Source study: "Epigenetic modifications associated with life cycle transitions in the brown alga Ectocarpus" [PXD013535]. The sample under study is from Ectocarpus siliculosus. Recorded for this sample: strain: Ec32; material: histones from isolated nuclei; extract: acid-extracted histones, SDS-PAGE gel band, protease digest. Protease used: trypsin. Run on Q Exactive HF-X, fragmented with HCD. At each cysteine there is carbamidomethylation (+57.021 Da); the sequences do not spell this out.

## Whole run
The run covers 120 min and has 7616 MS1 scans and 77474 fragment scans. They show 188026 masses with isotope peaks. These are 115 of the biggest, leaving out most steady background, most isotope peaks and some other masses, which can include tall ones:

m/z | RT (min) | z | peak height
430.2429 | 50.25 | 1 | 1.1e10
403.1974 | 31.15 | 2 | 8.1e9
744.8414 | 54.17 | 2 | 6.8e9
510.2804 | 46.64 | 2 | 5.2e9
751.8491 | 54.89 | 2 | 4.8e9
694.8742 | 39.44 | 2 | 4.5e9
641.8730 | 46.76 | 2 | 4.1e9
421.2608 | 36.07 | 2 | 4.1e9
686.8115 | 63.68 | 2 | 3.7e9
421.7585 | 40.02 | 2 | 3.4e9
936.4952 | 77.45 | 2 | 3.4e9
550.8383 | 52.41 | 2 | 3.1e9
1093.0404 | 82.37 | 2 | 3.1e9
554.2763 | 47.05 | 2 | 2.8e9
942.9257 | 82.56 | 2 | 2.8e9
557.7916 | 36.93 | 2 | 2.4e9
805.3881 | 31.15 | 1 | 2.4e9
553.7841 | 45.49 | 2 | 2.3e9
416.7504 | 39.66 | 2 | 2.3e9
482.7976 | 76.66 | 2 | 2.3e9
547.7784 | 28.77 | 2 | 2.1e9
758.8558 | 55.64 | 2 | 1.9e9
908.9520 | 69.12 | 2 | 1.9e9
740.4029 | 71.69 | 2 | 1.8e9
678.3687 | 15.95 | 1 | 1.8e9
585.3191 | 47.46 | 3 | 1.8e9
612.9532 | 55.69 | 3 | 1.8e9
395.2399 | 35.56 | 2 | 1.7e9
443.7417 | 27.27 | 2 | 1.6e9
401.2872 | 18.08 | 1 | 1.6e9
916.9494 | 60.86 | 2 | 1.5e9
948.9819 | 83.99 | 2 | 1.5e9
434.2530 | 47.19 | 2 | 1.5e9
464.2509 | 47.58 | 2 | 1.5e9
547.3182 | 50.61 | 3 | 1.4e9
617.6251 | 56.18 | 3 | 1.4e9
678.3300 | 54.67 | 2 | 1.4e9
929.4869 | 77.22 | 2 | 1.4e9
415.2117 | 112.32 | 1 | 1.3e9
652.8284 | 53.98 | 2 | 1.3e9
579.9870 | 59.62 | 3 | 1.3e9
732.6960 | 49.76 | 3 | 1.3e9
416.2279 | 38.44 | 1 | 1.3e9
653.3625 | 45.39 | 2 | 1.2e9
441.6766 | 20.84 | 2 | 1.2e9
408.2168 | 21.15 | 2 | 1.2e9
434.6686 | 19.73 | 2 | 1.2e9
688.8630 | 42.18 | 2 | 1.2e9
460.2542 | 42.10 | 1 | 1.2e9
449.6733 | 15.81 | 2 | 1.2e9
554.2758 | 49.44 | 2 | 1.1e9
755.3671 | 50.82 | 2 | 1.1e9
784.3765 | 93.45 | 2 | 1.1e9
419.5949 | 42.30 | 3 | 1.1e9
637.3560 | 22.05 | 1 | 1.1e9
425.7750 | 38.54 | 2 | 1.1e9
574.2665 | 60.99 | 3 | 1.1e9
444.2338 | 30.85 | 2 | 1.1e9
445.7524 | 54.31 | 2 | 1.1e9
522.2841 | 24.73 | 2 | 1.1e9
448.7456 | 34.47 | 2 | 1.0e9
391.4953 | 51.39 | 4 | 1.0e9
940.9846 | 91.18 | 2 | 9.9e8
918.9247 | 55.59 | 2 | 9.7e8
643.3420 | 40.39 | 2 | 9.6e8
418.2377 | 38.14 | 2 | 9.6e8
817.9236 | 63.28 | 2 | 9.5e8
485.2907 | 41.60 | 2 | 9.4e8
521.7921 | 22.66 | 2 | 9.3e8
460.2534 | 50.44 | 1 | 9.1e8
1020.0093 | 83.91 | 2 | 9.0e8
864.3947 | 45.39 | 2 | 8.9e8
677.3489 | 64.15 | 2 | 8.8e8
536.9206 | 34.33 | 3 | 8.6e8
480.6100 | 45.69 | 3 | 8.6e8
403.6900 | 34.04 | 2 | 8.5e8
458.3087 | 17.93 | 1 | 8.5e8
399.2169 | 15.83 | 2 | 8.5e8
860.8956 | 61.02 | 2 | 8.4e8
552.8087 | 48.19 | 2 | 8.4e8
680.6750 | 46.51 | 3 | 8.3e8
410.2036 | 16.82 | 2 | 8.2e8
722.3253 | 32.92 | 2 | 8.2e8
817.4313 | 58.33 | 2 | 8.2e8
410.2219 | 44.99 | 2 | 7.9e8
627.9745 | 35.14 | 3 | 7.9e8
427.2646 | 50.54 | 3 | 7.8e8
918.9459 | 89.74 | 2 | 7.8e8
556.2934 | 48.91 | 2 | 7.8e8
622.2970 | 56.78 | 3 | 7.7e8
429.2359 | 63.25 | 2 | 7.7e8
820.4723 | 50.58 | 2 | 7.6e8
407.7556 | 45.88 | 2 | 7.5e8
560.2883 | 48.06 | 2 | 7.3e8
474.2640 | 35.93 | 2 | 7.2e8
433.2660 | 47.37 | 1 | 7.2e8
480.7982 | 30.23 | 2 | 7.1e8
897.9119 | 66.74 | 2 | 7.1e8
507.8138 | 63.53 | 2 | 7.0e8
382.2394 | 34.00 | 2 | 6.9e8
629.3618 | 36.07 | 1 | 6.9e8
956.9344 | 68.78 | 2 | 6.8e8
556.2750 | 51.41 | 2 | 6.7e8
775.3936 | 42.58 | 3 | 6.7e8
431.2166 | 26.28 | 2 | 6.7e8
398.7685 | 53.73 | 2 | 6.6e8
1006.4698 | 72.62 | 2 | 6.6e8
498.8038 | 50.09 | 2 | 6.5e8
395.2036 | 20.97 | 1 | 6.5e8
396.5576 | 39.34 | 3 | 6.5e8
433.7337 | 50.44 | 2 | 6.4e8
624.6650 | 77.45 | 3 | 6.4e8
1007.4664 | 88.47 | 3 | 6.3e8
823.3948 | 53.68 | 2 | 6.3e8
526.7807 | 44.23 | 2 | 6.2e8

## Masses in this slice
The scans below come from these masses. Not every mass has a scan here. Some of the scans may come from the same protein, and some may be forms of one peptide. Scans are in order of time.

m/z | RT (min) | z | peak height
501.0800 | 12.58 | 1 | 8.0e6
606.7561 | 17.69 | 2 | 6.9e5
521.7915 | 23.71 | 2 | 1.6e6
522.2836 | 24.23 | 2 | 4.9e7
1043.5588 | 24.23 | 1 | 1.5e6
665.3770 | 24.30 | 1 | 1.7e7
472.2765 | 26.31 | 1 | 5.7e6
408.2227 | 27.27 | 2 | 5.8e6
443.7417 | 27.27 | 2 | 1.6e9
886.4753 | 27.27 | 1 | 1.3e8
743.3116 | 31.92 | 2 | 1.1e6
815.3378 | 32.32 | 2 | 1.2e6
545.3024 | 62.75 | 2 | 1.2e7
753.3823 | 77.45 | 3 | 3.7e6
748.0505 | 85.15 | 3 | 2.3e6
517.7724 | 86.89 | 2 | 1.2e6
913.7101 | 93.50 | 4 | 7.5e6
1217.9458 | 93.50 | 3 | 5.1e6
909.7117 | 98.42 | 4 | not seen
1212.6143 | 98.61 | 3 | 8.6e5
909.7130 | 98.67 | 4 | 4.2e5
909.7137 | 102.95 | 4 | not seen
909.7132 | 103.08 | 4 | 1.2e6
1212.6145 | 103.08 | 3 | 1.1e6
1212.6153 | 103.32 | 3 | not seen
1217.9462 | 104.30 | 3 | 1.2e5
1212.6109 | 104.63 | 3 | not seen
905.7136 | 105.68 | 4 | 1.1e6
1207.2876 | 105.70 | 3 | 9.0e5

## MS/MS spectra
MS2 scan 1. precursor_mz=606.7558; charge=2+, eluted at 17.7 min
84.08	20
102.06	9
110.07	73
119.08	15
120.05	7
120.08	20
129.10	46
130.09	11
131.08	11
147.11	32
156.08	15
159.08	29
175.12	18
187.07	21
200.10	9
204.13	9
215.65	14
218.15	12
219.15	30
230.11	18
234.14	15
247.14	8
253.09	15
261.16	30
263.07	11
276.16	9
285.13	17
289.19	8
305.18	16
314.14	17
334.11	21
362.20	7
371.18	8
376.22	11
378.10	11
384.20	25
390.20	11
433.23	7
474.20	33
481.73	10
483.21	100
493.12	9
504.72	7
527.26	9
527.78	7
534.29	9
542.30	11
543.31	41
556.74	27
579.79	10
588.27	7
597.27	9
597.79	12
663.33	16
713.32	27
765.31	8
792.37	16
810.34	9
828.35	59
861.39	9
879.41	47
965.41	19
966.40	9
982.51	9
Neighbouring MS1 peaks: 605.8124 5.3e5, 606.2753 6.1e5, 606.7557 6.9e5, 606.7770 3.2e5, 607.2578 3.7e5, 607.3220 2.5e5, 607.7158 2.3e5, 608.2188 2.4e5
Putative peptide: DAM(ox)SEETQASK
Conf.: 99%
From: Light harvesting complex protein (LHCP48, D8LNK6)
Identified fragments:
Imm-K-NH3 84.08
Imm-E 102.06
y1-H2O 129.10
y1-NH3 130.09
y1 147.11
a2 159.08
b2 187.07
y2 234.14
y3 305.18
b3 334.11
y9-H2O++ 504.72
y5 534.29
y6 663.33
y7 792.37
y8-H2O 861.39
y8 879.41

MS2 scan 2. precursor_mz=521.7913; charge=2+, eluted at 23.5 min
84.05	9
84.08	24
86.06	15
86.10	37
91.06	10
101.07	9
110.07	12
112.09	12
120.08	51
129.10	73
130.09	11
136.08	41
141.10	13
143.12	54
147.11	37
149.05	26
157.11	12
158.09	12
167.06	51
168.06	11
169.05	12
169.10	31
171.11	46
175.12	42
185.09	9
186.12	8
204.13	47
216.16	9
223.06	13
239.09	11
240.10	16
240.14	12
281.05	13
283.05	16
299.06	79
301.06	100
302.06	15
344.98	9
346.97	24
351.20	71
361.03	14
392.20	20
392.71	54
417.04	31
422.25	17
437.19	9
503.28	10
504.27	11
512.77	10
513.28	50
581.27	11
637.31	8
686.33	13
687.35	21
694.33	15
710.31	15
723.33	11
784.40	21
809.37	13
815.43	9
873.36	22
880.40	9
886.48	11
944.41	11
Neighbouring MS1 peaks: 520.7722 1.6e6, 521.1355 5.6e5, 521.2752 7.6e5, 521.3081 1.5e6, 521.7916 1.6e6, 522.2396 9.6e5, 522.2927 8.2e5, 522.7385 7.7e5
Putative peptide: RAIELNNGR
Conf.: 90%
From: Light harvesting complex protein (LHCP48, D8LNK6)
Identified fragments:
Imm-E-H2O 84.05
Imm-L/I 86.10
Imm-R-NH3 112.09
y1-H2O 157.11
y1-NH3 158.09
y1 175.12
parent-NH3++ 513.28
y7 815.43
y8 886.48

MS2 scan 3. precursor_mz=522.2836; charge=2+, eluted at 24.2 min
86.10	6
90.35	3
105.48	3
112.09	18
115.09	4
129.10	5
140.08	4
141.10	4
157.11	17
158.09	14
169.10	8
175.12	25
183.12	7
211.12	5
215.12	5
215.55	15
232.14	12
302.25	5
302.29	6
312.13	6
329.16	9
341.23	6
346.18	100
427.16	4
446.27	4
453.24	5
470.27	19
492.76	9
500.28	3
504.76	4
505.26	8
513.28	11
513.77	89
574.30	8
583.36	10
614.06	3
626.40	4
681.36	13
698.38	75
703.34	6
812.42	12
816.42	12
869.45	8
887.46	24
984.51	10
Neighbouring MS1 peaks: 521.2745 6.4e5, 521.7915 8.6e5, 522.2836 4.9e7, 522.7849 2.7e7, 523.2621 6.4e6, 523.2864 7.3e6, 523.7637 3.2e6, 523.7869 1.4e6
Relative to scan 2, this peptide measures about 0.98 Da heavier. Recurring here: scan 2's y1. Shifted by that mass: that scan's y7 to 816.42, y8 to 887.46.
Putative peptide: RAIELN(deam)NGR
Conf.: 99%
From: Light harvesting complex protein (LHCP48, D8LNK6)
Identified fragments:
Imm-L/I 86.10
Imm-R-NH3 112.09
y1-H2O 157.11
y1-NH3 158.09
y1 175.12
b2-NH3 211.12
y2-NH3 215.12
y2 232.14
y3-NH3 329.16
b3 341.23
y3 346.18
b4-NH3 453.24
b4 470.27
parent-H2O++ 513.28
parent-NH3++ 513.77
y5 574.30
b5 583.36
b6-NH3 681.36
b6 698.38
y6 703.34
b7 812.42
y7 816.42
b8 869.45
y8 887.46

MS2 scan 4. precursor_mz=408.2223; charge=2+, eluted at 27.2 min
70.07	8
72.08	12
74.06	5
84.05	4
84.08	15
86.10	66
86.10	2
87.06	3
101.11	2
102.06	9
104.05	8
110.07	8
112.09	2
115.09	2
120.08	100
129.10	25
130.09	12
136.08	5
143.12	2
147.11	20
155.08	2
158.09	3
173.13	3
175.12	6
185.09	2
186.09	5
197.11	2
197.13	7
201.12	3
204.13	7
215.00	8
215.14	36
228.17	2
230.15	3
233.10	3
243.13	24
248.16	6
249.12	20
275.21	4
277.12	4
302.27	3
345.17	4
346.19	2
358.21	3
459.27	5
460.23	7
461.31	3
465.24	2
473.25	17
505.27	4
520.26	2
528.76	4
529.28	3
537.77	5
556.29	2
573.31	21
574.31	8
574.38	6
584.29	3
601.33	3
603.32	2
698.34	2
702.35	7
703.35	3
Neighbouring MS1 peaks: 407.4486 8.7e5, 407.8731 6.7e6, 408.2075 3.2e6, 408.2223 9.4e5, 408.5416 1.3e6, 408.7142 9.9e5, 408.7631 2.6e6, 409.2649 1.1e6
Putative peptide: IELNNGR
Conf.: 99%
From: Light harvesting complex protein (LHCP48, D8LNK6)
Identified fragments:
Imm-E-H2O 84.05
Imm-L/I 86.10
Imm-N 87.06
Imm-E 102.06
Imm-R-NH3 112.09
y1-NH3 158.09
y1 175.12
a2 215.14
b2 243.13
y3 346.19
y4 460.23
y5-NH3 556.29
y5 573.31
y6 702.35

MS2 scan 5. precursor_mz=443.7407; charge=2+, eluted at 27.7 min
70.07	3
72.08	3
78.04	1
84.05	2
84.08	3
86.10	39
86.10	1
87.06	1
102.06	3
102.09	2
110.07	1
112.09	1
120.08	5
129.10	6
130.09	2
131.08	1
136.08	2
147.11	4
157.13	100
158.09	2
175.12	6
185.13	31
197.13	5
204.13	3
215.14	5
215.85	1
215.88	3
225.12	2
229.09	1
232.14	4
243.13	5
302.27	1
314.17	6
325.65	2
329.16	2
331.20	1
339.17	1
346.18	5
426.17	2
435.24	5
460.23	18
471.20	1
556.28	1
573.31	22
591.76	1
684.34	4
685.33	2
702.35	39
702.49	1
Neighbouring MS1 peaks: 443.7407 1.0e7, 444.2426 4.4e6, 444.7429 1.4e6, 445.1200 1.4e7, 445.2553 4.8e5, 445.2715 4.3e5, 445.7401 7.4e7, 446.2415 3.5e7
Compared with scan 4, this peptide measures about 71.04 Da heavier. The two peak together, so the shorter may have broken off the longer in the ion source. Recurring here: that scan's y1, y3, y4, y5 and y6. Moved by the same mass: scan 4's b2 to 314.17 (b3 here).
Putative peptide: AIELNNGR
Conf.: 99%
From: Light harvesting complex protein (LHCP48, D8LNK6)
Identified fragments:
Imm-E-H2O 84.05
Imm-L/I 86.10
Imm-N 87.06
Imm-E 102.06
Imm-R-NH3 112.09
a2 157.13
y1-NH3 158.09
y1 175.12
b2 185.13
internal-IE-CO 215.14
internal-IE-H2O 225.12
internal-NN 229.09
y2 232.14
internal-IE 243.13
b3 314.17
y3-NH3 329.16
y3 346.18
y4 460.23
y5-NH3 556.28
y5 573.31
y6-H2O 684.34
y6-NH3 685.33
y6 702.35

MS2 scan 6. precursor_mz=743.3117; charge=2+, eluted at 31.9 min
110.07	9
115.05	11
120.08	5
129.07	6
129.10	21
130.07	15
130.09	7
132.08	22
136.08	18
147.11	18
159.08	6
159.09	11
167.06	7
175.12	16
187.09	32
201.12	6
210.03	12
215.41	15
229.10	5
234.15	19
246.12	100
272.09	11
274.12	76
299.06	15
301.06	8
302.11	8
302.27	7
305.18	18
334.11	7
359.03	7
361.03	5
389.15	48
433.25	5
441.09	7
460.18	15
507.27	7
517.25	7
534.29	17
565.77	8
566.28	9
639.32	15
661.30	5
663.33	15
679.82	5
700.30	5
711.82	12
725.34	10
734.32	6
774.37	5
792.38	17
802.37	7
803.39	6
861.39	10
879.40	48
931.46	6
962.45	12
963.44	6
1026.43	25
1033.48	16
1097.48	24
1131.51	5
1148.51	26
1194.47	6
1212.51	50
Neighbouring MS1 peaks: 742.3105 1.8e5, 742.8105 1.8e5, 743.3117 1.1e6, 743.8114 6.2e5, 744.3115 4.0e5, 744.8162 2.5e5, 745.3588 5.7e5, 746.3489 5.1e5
Relative to scan 1, this peptide measures about 273.11 Da heavier. Shared peaks include scan 1's y1, y2, y3, y5, y6, y7 and y8. Shifted by that mass: that scan's b2 to 460.18 (b4 here).
Putative peptide: SWDAM(ox)SEETQASK
Conf.: 99%
From: Light harvesting complex protein (LHCP48, D8LNK6)
Identified fragments:
y1-H2O 129.10
y1-NH3 130.09
y1 147.11
internal-AS 159.08
Imm-W 159.09
y2 234.15
a2 246.12
b2 274.12
internal-WD 302.11
y3 305.18
internal-DAM(ox) 334.11
b3 389.15
y4 433.25
b4 460.18
y5 534.29
y6 663.33
parent-H2O++ 734.32
y7-H2O 774.37
y7 792.38
y8-H2O 861.39
y8 879.40
y9-CH4SO 962.45
y9 1026.43
y10-CH4SO 1033.48
y10 1097.48
y11-CH4SO 1148.51
y11-H2O 1194.47
y11 1212.51

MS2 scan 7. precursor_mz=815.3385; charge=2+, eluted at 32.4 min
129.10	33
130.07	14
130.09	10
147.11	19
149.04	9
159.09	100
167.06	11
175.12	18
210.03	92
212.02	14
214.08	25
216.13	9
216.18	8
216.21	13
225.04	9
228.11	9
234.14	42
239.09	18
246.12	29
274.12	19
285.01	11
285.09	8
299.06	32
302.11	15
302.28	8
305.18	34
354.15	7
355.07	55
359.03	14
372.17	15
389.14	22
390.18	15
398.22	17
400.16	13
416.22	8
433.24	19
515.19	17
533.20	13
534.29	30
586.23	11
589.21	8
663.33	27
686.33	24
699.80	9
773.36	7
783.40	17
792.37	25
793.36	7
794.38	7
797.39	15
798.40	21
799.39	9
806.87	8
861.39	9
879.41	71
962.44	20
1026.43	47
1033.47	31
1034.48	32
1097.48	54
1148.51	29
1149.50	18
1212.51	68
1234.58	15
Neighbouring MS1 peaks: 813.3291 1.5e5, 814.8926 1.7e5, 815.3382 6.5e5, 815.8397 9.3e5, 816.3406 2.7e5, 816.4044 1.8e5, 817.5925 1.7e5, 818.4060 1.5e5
Compared with scan 6, the neutral mass is about 144.05 Da heavier. Shared peaks include scan 6's y4, y5, y6, y7, y8, y9, y10 and y11. Moved by the same mass: scan 6's b3 to 533.20 (b5 here).
Putative peptide: GSSWDAM(ox)SEETQASK
Conf.: 99%
From: Light harvesting complex protein (LHCP48, D8LNK6)
Identified fragments:
y1-H2O 129.10
y1-NH3 130.09
y1 147.11
Imm-W 159.09
b3-H2O 214.08
y2-H2O 216.13
y2 234.14
internal-SW-CO 246.12
internal-SW 274.12
internal-WD 302.11
y3 305.18
internal-SWD 389.14
b4-H2O 400.16
y4-NH3 416.22
y4 433.24
b5-H2O 515.19
b5 533.20
y5 534.29
b6-H2O 586.23
y6 663.33
y12++ 699.80
y7 792.37
y8-H2O 861.39
y8 879.41
y9-CH4SO 962.44
y9 1026.43
y10-CH4SO 1033.47
y10-CH4SO 13C 1034.48
y10 1097.48
y11-CH4SO 1148.51
y11 1212.51

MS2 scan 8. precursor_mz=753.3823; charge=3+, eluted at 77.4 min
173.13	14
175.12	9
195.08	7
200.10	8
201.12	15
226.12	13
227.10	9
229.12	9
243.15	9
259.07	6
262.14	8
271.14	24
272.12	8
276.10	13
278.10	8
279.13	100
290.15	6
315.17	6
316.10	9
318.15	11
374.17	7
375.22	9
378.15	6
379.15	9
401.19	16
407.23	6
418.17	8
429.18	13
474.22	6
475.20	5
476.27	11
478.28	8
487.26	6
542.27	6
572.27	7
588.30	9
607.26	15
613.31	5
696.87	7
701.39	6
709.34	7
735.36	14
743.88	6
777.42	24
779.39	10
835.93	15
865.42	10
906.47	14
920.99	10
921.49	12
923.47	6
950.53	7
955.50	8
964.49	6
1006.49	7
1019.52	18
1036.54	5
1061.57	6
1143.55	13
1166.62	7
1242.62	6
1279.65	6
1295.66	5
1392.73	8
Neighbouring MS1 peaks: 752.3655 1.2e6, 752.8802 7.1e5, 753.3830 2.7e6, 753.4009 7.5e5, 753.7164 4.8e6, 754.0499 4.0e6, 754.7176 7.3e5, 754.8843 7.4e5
Putative peptide: AAQM(ox)GILALMVHEELNNKPY
Conf.: 99%
From: Light harvesting complex protein (LHCP48, D8LNK6)
Identified fragments:
a3 243.15
b3 271.14
y2 279.13
internal-M(ox)GI 318.15
y3 407.23
b4 418.17
b5 475.20
y9++ 572.27
y12-NH3++ 735.36
y12++ 743.88
y13++ 779.39
y14++ 835.93
y16++ 920.99
y16++ 13C 921.49
y8 1006.49
y9 1143.55
y10 1242.62

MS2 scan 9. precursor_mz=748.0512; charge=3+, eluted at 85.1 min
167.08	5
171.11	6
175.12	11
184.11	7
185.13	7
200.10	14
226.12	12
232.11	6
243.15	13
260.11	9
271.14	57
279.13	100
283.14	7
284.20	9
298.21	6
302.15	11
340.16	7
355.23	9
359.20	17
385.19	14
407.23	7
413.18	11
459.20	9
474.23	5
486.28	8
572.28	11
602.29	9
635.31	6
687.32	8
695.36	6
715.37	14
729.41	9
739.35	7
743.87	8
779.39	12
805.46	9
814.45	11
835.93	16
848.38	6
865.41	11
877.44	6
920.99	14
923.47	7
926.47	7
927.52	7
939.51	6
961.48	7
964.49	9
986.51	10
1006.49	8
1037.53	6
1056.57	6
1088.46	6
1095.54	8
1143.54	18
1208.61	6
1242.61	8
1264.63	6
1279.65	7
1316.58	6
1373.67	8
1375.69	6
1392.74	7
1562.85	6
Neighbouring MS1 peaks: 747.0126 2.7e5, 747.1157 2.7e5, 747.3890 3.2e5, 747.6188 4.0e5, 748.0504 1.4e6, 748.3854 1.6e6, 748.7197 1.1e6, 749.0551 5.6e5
Against scan 8, the neutral mass is about 15.99 Da lighter. Shared peaks include scan 8's y3, y8, y9, y10, y12++, y13++, y14++ and y16++. Moved by the same mass: that scan's b5 to 459.20.
Putative peptide: AAQMGILALMVHEELNNKPY
Conf.: 99%
From: Light harvesting complex protein (LHCP48, D8LNK6)
Identified fragments:
internal-GI 171.11
internal-LA 185.13
internal-AQ 200.10
internal-QM-CO 232.11
a3 243.15
internal-QM 260.11
b3 271.14
y2 279.13
internal-GIL 284.20
internal-ILA 298.21
internal-MGI 302.15
internal-GILA 355.23
y3 407.23
b5 459.20
b6 572.28
y5 635.31
y12++ 743.87
y13++ 779.39
y14++ 835.93
y7 877.44
y16++ 920.99
y17++ 986.51
y8 1006.49
y9 1143.54
y10 1242.61

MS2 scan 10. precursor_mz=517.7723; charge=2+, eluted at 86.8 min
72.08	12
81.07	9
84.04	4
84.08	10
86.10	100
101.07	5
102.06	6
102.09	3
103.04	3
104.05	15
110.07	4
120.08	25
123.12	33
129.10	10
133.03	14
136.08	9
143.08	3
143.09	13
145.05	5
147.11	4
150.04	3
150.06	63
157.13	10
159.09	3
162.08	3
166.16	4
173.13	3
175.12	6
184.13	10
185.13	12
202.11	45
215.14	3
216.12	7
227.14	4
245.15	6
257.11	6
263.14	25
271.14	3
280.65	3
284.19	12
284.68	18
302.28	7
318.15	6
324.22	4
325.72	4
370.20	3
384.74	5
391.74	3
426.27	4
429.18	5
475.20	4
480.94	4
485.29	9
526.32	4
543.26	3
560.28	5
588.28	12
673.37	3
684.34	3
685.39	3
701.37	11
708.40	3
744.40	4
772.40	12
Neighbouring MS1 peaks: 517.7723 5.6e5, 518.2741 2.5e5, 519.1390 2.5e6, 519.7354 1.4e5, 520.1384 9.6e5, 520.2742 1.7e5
Putative peptide: AAQM(ox)GILALM
Conf.: 99%
From: Light harvesting complex protein (LHCP48, D8LNK6)
Identified fragments:
Imm-Q-NH3 84.04
Imm-L/I 86.10
Imm-Q 101.07
Imm-M 104.05
b2 143.08
y1 150.06
y2 263.14
b3 271.14
internal-M(ox)GI 318.15
b5 475.20
b6 588.28
a7 673.37
b7-NH3 684.34
b7 701.37
b8-CH4SO 708.40
b8 772.40

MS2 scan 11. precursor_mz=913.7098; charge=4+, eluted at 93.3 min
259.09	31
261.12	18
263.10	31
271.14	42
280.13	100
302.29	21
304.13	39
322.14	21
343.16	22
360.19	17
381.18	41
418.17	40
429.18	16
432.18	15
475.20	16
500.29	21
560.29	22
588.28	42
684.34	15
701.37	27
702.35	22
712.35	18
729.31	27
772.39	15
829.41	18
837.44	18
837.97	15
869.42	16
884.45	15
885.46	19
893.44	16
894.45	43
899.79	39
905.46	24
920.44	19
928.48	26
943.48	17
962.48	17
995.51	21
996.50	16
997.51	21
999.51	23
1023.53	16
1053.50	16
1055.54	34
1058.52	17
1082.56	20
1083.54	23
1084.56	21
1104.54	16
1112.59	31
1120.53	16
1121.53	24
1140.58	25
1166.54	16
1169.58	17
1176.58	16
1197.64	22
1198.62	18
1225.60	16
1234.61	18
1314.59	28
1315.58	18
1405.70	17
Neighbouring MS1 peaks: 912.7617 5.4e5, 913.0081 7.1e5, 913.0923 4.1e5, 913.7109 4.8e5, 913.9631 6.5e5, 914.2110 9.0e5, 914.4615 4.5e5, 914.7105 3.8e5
Compared with scan 8, the neutral mass is about 1393.69 Da heavier. Shared peaks include scan 8's b3, b4 and b5.
Putative peptide: AAQM(ox)GILALM(ox)VHEELNNKPYVINDLLGAGYTFN
Conf.: 90%
From: Light harvesting complex protein (LHCP48, D8LNK6)
Identified fragments:
y2-NH3 263.10
b3 271.14
y2 280.13
internal-GYT-H2O 304.13
internal-GYT 322.14
internal-IND 343.16
internal-PYV 360.19
y3 381.18
b4 418.17
b5 475.20
a6 560.29
b6 588.28
b7-NH3 684.34
b7 701.37
y7 729.31
b8 772.39
y16-NH3++ 884.45
b24+++ 899.79
y10-NH3 1053.50
y11-H2O 1166.54
b21-NH3++ 1169.58
b25++ 1405.70

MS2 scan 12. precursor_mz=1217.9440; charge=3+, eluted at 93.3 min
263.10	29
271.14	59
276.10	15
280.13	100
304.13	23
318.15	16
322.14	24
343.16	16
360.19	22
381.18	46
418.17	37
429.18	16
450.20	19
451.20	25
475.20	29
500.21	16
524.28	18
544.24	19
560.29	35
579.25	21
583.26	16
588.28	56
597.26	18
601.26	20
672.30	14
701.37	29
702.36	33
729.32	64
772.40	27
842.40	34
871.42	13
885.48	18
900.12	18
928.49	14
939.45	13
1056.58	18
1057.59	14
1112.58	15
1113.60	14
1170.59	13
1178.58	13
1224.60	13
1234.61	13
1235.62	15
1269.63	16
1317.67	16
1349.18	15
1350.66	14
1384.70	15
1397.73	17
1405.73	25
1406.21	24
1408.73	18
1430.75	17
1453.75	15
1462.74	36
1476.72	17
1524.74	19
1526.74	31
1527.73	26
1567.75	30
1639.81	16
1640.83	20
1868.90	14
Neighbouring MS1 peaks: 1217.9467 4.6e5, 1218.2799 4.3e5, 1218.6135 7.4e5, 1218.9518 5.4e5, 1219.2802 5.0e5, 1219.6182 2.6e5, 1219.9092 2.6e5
The same neutral mass as scan 11, in a different charge state and at about the same time. The peaks in common include scan 11's b5, b6, b7, b8, b25++, y2, y3 and y7.
Putative peptide: AAQM(ox)GILALM(ox)VHEELNNKPYVINDLLGAGYTFN
Conf.: 99%
From: Light harvesting complex protein (LHCP48, D8LNK6)
Identified fragments:
y2-NH3 263.10
b3 271.14
internal-QM(ox) 276.10
y2 280.13
internal-GYT-H2O 304.13
internal-M(ox)GI 318.15
internal-GYT 322.14
internal-IND 343.16
internal-LM(ox)V 360.19
y3 381.18
b4 418.17
b5 475.20
b6-CH4SO 524.28
y4 544.24
a6 560.29
y5-H2O 583.26
b6 588.28
y5 601.26
y6 672.30
b7 701.37
y7 729.32
b8 772.40
y8 842.40
b9 885.48
y31+++ 1170.59
b24++ 1349.18
b25++ 1405.73
b26-NH3++ 1453.75
b14-CH4SO 1462.74
b14 1526.74
b15 1639.81
b15 13C 1640.83

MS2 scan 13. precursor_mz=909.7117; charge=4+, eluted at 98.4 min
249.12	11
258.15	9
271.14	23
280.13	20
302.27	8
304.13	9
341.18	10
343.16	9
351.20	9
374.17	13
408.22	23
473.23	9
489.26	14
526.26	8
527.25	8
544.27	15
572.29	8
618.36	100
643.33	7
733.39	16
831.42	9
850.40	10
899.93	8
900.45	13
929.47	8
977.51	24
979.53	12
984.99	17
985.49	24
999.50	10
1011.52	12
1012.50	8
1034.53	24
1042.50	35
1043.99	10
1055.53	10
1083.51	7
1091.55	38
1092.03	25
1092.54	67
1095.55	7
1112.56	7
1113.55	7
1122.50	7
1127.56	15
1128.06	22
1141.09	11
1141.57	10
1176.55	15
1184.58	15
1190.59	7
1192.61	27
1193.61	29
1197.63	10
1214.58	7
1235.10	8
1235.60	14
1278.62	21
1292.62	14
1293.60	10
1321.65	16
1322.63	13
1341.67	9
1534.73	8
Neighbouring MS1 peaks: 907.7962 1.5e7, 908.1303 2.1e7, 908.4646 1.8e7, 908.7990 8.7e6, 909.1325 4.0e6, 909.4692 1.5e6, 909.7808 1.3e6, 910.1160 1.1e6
Against scan 11, the neutral mass is about 15.99 Da lighter. Shared peaks include scan 11's b3 and y2. Shifted by that mass: that scan's b6 to 572.29.
Putative peptide: AAQMGILALM(ox)VHEELNNKPYVINDLLGAGYTFN
Conf.: 60%
From: Light harvesting complex protein (LHCP48, D8LNK6), if the peptide is right
Identified fragments:
b3 271.14
y2 280.13
b6 572.29
b10-NH3 999.50
y20++ 1128.06
y11 1184.58
y21++ 1192.61
b12-NH3 1235.60

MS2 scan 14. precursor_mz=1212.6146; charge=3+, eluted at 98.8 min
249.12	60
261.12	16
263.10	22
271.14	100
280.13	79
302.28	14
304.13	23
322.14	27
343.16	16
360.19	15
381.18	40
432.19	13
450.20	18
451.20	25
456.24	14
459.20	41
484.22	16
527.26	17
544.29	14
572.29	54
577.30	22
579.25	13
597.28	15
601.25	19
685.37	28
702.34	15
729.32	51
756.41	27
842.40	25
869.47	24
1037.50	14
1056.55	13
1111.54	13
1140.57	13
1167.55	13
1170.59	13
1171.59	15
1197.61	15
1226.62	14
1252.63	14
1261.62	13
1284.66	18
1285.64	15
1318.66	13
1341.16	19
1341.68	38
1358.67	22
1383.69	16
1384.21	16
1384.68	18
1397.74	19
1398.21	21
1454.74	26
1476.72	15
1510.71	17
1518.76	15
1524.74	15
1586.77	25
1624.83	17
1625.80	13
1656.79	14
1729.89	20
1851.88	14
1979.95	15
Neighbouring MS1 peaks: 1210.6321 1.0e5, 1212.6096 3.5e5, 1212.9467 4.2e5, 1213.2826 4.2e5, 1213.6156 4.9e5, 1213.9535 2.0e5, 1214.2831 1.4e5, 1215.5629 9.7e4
Against scan 11, this peptide measures about 15.99 Da lighter. Recurring here: scan 11's b3, y2, y3 and y7. Shifted by that mass: scan 11's b5 to 459.20, b6 to 572.29, b7 to 685.37, b8 to 756.41.
Putative peptide: AAQMGILALM(ox)VHEELNNKPYVINDLLGAGYTFN
Conf.: 99%
From: Light harvesting complex protein (LHCP48, D8LNK6)
Identified fragments:
internal-TF 249.12
internal-LM(ox) 261.12
y2-NH3 263.10
b3 271.14
y2 280.13
internal-GYT-H2O 304.13
internal-GYT 322.14
internal-IND 343.16
internal-PYV 360.19
y3 381.18
internal-INDL 456.24
b5 459.20
a6 544.29
b6 572.29
y5 601.25
b7 685.37
internal-PYVIND 702.34
y7 729.32
b8 756.41
y8 842.40
b9 869.47
b20-H2O++ 1111.54
y11-NH3 1167.55
b22++ 1226.62
b12 1252.63
b24++ 1341.16
b25++ 1397.74
b14 1510.71
b17 1851.88

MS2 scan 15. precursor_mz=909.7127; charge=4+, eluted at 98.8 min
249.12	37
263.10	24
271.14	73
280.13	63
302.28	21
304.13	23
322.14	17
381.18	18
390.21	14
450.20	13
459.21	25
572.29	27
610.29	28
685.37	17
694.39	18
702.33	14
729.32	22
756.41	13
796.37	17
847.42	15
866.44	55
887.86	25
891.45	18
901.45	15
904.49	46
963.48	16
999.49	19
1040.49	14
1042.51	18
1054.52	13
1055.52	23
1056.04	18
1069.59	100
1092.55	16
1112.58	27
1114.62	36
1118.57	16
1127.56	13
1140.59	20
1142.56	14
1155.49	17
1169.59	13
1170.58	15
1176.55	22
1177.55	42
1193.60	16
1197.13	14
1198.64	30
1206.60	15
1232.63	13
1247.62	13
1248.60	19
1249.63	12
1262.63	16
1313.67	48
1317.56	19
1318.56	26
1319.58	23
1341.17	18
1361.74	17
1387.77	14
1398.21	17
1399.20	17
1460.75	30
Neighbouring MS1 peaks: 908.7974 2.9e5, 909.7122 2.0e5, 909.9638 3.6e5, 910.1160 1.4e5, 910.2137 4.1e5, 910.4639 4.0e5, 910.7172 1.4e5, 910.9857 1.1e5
The same neutral mass as scan 14, in a different charge state and at about the same time. Shared peaks include scan 14's b5, b6, b7, b8, b24++, y2, y3 and y7.
Putative peptide: AAQMGILALM(ox)VHEELNNKPYVINDLLGAGYTFN
Conf.: 85%
From: Light harvesting complex protein (LHCP48, D8LNK6)
Identified fragments:
y2-NH3 263.10
b3 271.14
y2 280.13
internal-GYT-H2O 304.13
internal-GYT 322.14
y3 381.18
b5 459.21
b6 572.29
b7 685.37
y7 729.32
b8 756.41
b10-NH3 999.49
b24++ 1341.17

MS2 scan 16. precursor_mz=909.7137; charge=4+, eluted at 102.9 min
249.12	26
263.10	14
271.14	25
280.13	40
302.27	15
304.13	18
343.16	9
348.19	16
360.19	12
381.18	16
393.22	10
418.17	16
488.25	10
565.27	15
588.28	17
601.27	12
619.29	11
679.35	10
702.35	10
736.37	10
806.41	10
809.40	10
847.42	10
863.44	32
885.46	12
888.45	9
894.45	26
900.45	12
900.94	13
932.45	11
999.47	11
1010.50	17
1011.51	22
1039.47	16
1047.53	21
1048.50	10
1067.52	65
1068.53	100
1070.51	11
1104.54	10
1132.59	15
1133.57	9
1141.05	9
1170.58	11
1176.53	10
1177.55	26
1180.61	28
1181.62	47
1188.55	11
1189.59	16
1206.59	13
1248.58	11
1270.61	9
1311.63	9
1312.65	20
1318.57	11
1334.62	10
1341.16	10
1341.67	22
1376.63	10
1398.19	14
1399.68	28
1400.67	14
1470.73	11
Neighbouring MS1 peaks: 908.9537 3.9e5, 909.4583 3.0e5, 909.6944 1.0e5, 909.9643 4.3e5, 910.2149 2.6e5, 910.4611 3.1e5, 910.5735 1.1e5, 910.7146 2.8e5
Same neutral mass as scan 14, in a different charge state, but 4 min later. A modification may sit on another residue here, which would move the fragments between the two sites. Shared peaks include that scan's b3, b24++, y2 and y3.
Putative peptide: AAQM(ox)GILALMVHEELNNKPYVINDLLGAGYTFN
Conf.: 85%
From: Light harvesting complex protein (LHCP48, D8LNK6)
Identified fragments:
y2-NH3 263.10
b3 271.14
y2 280.13
y3 381.18
b4 418.17
b6 588.28
y5 601.27
b24+++ 894.45
y10 1070.51
b24++ 1341.16
b24++ 13C 1341.67

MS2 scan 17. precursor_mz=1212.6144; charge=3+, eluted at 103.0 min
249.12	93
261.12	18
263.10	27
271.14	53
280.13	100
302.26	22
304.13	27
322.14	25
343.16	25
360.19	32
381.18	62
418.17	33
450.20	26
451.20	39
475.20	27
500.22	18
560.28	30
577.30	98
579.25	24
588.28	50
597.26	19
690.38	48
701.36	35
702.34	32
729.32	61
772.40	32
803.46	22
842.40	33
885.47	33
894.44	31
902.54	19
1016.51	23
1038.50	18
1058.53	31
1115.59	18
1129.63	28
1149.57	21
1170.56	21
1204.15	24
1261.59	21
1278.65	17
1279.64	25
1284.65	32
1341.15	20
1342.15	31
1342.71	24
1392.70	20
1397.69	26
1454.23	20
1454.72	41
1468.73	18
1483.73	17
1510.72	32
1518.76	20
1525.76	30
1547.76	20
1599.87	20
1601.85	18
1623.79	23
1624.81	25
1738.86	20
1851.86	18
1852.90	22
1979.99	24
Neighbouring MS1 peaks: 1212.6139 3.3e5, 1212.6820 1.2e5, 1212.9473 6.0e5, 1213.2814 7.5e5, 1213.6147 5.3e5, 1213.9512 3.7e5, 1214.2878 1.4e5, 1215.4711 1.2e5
Same neutral mass as scan 15, in a different charge state, but 4 min later. A modification may sit on another residue here, which would move the fragments between the two sites. Recurring here: that scan's b3, b24++, y2, y3 and y7.
Putative peptide: AAQM(ox)GILALMVHEELNNKPYVINDLLGAGYTFN
Conf.: 99%
From: Light harvesting complex protein (LHCP48, D8LNK6)
Identified fragments:
y2-NH3 263.10
b3 271.14
y2 280.13
internal-GYT-H2O 304.13
internal-GYT 322.14
internal-IND 343.16
internal-PYV 360.19
y3 381.18
b4 418.17
b5 475.20
a6 560.28
b6 588.28
b7 701.36
internal-PYVIND 702.34
y7 729.32
b8 772.40
y8 842.40
b9 885.47
b10 1016.51
b11 1115.59
y12-H2O 1279.64
b24++ 1341.15
b25++ 1397.69
b26++ 1454.23
b26++ 13C 1454.72
b14 1510.72
b15 1623.79
y31-NH3++ 1738.86
b17 1851.86
b18 1979.99

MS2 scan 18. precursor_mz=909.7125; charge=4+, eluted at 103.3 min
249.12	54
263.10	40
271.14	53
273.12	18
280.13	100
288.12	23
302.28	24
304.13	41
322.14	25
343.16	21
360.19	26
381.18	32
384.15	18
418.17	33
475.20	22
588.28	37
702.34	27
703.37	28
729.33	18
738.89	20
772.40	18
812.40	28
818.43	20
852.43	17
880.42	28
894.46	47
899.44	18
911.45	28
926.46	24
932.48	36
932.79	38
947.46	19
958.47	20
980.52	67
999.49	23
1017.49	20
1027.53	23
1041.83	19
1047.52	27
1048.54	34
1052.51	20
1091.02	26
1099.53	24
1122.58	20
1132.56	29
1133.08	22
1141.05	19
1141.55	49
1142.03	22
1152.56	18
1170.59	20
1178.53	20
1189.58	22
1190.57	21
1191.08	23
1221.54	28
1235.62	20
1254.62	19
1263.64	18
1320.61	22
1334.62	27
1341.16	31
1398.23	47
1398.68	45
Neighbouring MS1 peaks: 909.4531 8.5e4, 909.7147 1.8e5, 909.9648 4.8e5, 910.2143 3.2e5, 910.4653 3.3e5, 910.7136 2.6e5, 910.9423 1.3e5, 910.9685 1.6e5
Same neutral mass as scan 17, in a different charge state and at about the same time. Recurring here: that scan's b4, b5, b6, b8, b24++, y2, y3 and y7.
Putative peptide: AAQM(ox)GILALMVHEELNNKPYVINDLLGAGYTFN
Conf.: 90%
From: Light harvesting complex protein (LHCP48, D8LNK6)
Identified fragments:
y2-NH3 263.10
b3 271.14
y2 280.13
internal-GYT-H2O 304.13
internal-GYT 322.14
internal-IND 343.16
internal-PYV 360.19
y3 381.18
b4 418.17
b5 475.20
b6 588.28
internal-PYVIND 702.34
y7 729.33
b8 772.40
b24+++ 894.46
b17++ 926.46
b10-NH3 999.49
y10-H2O 1052.51
b12-NH3 1235.62
b24++ 1341.16

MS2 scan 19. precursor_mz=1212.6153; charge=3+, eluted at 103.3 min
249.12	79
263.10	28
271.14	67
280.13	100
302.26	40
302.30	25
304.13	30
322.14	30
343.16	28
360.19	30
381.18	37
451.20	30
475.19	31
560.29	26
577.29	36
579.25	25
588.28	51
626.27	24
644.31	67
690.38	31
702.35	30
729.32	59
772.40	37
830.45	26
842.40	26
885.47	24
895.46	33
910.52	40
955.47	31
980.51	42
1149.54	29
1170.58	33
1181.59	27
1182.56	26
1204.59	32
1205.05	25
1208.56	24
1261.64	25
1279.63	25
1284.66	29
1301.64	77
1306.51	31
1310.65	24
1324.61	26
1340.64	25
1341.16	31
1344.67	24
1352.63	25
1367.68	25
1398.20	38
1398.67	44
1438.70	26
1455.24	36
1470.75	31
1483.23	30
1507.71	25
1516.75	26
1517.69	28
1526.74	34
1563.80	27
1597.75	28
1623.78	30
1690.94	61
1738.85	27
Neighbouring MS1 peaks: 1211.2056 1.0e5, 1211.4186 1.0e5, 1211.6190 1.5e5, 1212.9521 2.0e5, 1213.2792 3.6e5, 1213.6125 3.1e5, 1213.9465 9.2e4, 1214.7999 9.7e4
The same neutral mass as scan 16, in a different charge state and at about the same time. Shared peaks include scan 16's b3, b6, b24++, y2 and y3.
Putative peptide: AAQM(ox)GILALMVHEELNNKPYVINDLLGAGYTFN
Conf.: 90%
From: Light harvesting complex protein (LHCP48, D8LNK6)
Identified fragments:
y2-NH3 263.10
b3 271.14
y2 280.13
internal-GYT-H2O 304.13
internal-GYT 322.14
internal-IND 343.16
internal-PYV 360.19
y3 381.18
b5 475.19
a6 560.29
b6 588.28
y7 729.32
b8 772.40
y8 842.40
b9 885.47
y9 955.47
y12-H2O 1279.63
y23-H2O++ 1301.64
y23++ 1310.65
b24++ 1341.16
y24-NH3++ 1367.68
y31-NH3++ 1738.85

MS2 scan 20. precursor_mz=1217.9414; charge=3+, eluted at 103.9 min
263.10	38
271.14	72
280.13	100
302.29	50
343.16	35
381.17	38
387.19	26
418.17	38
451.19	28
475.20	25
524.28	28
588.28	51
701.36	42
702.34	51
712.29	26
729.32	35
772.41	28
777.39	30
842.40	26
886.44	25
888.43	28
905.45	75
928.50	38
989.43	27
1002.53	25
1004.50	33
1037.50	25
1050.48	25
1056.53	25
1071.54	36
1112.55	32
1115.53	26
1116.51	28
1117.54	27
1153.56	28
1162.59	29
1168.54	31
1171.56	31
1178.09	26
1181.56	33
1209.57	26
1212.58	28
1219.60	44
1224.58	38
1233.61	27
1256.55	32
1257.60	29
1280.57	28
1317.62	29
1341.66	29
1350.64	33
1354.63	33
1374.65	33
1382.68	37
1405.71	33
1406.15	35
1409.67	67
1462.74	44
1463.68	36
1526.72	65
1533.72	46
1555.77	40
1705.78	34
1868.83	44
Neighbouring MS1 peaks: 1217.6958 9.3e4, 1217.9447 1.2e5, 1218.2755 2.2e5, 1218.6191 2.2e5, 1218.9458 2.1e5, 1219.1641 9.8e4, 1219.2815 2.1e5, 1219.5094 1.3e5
Putative peptide: AAQM(ox)GILALM(ox)VHEELNNKPYVINDLLGAGYTFN
Conf.: 35%
From: Light harvesting complex protein (LHCP48, D8LNK6), if the peptide is right
Identified fragments:
y2-NH3 263.10
b3 271.14
y2 280.13
internal-IND 343.16
y3 381.17
b4 418.17
b5 475.20
b6-CH4SO 524.28
b6 588.28
b7 701.36
y7-NH3 712.29
y7 729.32
b8 772.41
y8 842.40
b21++ 1178.09
b25++ 1405.71
b14 1526.72

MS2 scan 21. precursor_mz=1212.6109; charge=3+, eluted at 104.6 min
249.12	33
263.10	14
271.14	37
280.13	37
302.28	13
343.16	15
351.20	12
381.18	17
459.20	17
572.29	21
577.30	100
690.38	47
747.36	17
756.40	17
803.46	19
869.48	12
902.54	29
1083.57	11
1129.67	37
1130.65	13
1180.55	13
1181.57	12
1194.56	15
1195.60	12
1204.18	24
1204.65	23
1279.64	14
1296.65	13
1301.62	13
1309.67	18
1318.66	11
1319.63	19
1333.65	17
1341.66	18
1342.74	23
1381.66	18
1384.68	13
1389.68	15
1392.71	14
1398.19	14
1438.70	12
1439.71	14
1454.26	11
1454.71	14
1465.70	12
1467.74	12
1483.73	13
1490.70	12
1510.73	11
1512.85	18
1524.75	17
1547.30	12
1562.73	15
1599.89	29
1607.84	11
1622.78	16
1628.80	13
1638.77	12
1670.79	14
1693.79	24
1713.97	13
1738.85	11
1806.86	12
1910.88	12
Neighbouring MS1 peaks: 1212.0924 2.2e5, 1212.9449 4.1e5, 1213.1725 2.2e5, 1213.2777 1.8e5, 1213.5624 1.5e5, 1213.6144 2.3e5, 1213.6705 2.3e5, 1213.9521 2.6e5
Putative peptide: AAQMGILALM(ox)VHEELNNKPYVINDLLGAGYTFN
Conf.: 15%
Other candidates: AAQMGILALMVH(ox)EELNNKPYVINDLLGAGYTFN (10%); AAQMGILALMVHEELNNKPYVINDLVGASYTFN (5%)
From: Light harvesting complex protein (LHCP48, D8LNK6), if the peptide is right
Identified fragments under the best match:
y2-NH3 263.10
b3 271.14
y2 280.13
internal-IND 343.16
y3 381.18
b5 459.20
b6 572.29
b14-NH3++ 747.36
b8 756.40
b9 869.48
y12-H2O 1279.64
b26++ 1454.26
y26-NH3++ 1467.74
b14 1510.73
y31-NH3++ 1738.85

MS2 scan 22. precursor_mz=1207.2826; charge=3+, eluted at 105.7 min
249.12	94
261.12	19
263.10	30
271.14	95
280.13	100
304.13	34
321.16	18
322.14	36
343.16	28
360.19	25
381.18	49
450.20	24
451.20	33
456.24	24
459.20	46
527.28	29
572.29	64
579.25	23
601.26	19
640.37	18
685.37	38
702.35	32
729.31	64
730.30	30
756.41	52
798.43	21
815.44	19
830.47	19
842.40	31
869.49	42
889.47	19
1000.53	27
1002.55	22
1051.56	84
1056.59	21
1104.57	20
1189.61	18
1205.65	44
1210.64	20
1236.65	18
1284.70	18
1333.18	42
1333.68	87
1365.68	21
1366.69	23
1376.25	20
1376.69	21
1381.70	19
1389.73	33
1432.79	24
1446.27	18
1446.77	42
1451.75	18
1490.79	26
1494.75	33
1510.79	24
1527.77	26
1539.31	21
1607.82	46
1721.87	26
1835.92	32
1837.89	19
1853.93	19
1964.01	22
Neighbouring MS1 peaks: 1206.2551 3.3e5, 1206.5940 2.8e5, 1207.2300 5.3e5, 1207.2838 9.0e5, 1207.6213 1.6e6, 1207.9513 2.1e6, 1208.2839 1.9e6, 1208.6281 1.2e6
Against scan 18, the neutral mass is about 15.99 Da lighter. The peaks in common include scan 18's b3, y2, y3 and y7. Moved by the same mass, divided by the ion's charge: scan 18's b5 to 459.20, b6 to 572.29, b8 to 756.41, b24++ to 1333.18.
Putative peptide: AAQMGILALMVHEELNNKPYVINDLLGAGYTFN
Conf.: 99%
From: Light harvesting complex protein (LHCP48, D8LNK6)
Identified fragments:
internal-TF 249.12
internal-PY 261.12
y2-NH3 263.10
b3 271.14
y2 280.13
internal-GYT-H2O 304.13
internal-GYT 322.14
internal-IND 343.16
internal-PYV 360.19
y3 381.18
internal-INDL 456.24
b5 459.20
b6 572.29
y5 601.26
b7 685.37
internal-PYVIND 702.35
y7 729.31
b8 756.41
y8 842.40
b9 869.49
b10 1000.53
b12 1236.65
b24++ 1333.18
b24++ 13C 1333.68
b13 1365.68
b13 13C 1366.69
b25++ 1389.73
b26++ 1446.27
b26++ 13C 1446.77
b14 1494.75
b15 1607.82
b16 1721.87
b17 1835.92
b18 1964.01

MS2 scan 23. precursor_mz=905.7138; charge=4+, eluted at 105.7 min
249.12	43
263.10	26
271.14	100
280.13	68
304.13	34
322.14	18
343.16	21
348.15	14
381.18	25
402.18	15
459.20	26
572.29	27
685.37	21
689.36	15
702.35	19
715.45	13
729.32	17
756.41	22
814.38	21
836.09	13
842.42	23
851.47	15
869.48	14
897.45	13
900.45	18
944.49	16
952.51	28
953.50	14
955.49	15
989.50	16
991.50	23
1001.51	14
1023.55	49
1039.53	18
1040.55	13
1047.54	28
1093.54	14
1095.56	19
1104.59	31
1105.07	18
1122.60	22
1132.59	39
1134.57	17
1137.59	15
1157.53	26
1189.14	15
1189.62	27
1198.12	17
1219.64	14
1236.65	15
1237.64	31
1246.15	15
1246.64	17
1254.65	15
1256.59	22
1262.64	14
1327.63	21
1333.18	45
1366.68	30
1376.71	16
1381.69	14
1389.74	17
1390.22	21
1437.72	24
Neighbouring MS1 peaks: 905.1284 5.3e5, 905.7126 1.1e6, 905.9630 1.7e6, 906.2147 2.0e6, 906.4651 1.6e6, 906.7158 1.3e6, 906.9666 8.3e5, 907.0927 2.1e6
Same neutral mass as scan 22, in a different charge state and at about the same time. Recurring here: that scan's b8, b9, b12, b24++, b25++, y2, y3 and y7.
Putative peptide: AAQMGILALMVHEELNNKPYVINDLLGAGYTFN
Conf.: 90%
From: Light harvesting complex protein (LHCP48, D8LNK6)
Identified fragments:
y2-NH3 263.10
b3 271.14
y2 280.13
internal-GYT-H2O 304.13
internal-GYT 322.14
internal-IND 343.16
y3 381.18
b4 402.18
b5 459.20
b6 572.29
b7 685.37
internal-PYVIND 702.35
y7 729.32
b8 756.41
b9-H2O 851.47
b9 869.48
y9 955.49
b12-NH3 1219.64
b12 1236.65
b24++ 1333.18
b25++ 1389.74
b26-NH3++ 1437.72
Likely also present: FGVAAEDVATTAYEIVR/2 at m/z 906.46, with y8 952.51, y9 1023.55, y11 1237.64, y12 1366.68

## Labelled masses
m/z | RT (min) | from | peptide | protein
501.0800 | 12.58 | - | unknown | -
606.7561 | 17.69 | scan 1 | DAM(ox)SEETQASK | LHCP48
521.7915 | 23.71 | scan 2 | RAIELNNGR | LHCP48
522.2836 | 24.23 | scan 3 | RAIELN(deam)NGR | LHCP48
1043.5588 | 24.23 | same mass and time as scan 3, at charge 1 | RAIELN(deam)NGR | LHCP48
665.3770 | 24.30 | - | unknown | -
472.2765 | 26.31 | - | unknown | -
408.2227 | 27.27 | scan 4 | IELNNGR | LHCP48
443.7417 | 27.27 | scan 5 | AIELNNGR | LHCP48
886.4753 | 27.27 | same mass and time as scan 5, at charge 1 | AIELNNGR | LHCP48
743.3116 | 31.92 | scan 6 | SWDAM(ox)SEETQASK | LHCP48
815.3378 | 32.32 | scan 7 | GSSWDAM(ox)SEETQASK | LHCP48
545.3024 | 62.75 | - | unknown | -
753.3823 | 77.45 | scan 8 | AAQM(ox)GILALMVHEELNNKPY | LHCP48
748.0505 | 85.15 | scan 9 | AAQMGILALMVHEELNNKPY | LHCP48
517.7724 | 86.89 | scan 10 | AAQM(ox)GILALM | LHCP48
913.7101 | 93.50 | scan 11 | AAQM(ox)GILALM(ox)VHEELNNKPYVINDLLGAGYTFN | LHCP48
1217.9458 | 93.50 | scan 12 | AAQM(ox)GILALM(ox)VHEELNNKPYVINDLLGAGYTFN | LHCP48
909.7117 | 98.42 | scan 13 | AAQMGILALM(ox)VHEELNNKPYVINDLLGAGYTFN (uncertain) | LHCP48, if the peptide is right
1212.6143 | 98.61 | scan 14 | AAQMGILALM(ox)VHEELNNKPYVINDLLGAGYTFN | LHCP48
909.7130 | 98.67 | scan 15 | AAQMGILALM(ox)VHEELNNKPYVINDLLGAGYTFN | LHCP48
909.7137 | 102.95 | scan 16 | AAQM(ox)GILALMVHEELNNKPYVINDLLGAGYTFN | LHCP48
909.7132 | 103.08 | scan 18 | AAQM(ox)GILALMVHEELNNKPYVINDLLGAGYTFN | LHCP48
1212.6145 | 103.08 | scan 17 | AAQM(ox)GILALMVHEELNNKPYVINDLLGAGYTFN | LHCP48
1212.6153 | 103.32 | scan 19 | AAQM(ox)GILALMVHEELNNKPYVINDLLGAGYTFN | LHCP48
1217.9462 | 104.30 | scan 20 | AAQM(ox)GILALM(ox)VHEELNNKPYVINDLLGAGYTFN (only a guess) | LHCP48, if the peptide is right
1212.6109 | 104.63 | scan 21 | AAQMGILALM(ox)VHEELNNKPYVINDLLGAGYTFN (only a guess) | LHCP48, if the peptide is right
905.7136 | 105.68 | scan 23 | AAQMGILALMVHEELNNKPYVINDLLGAGYTFN | LHCP48
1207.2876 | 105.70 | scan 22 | AAQMGILALMVHEELNNKPYVINDLLGAGYTFN | LHCP48

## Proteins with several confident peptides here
- Scans 1, 2, 3, 4, 5, 6, 7, 8, 9, 10, 11, 12, 14, 15, 16, 17, 18, 19, 22 and 23: 9 peptides of Light harvesting complex protein (LHCP48, D8LNK6). These scans cover residues 162-176 and 336-377 of its 377 residues. Scans 13, 20 and 21 may belong here too.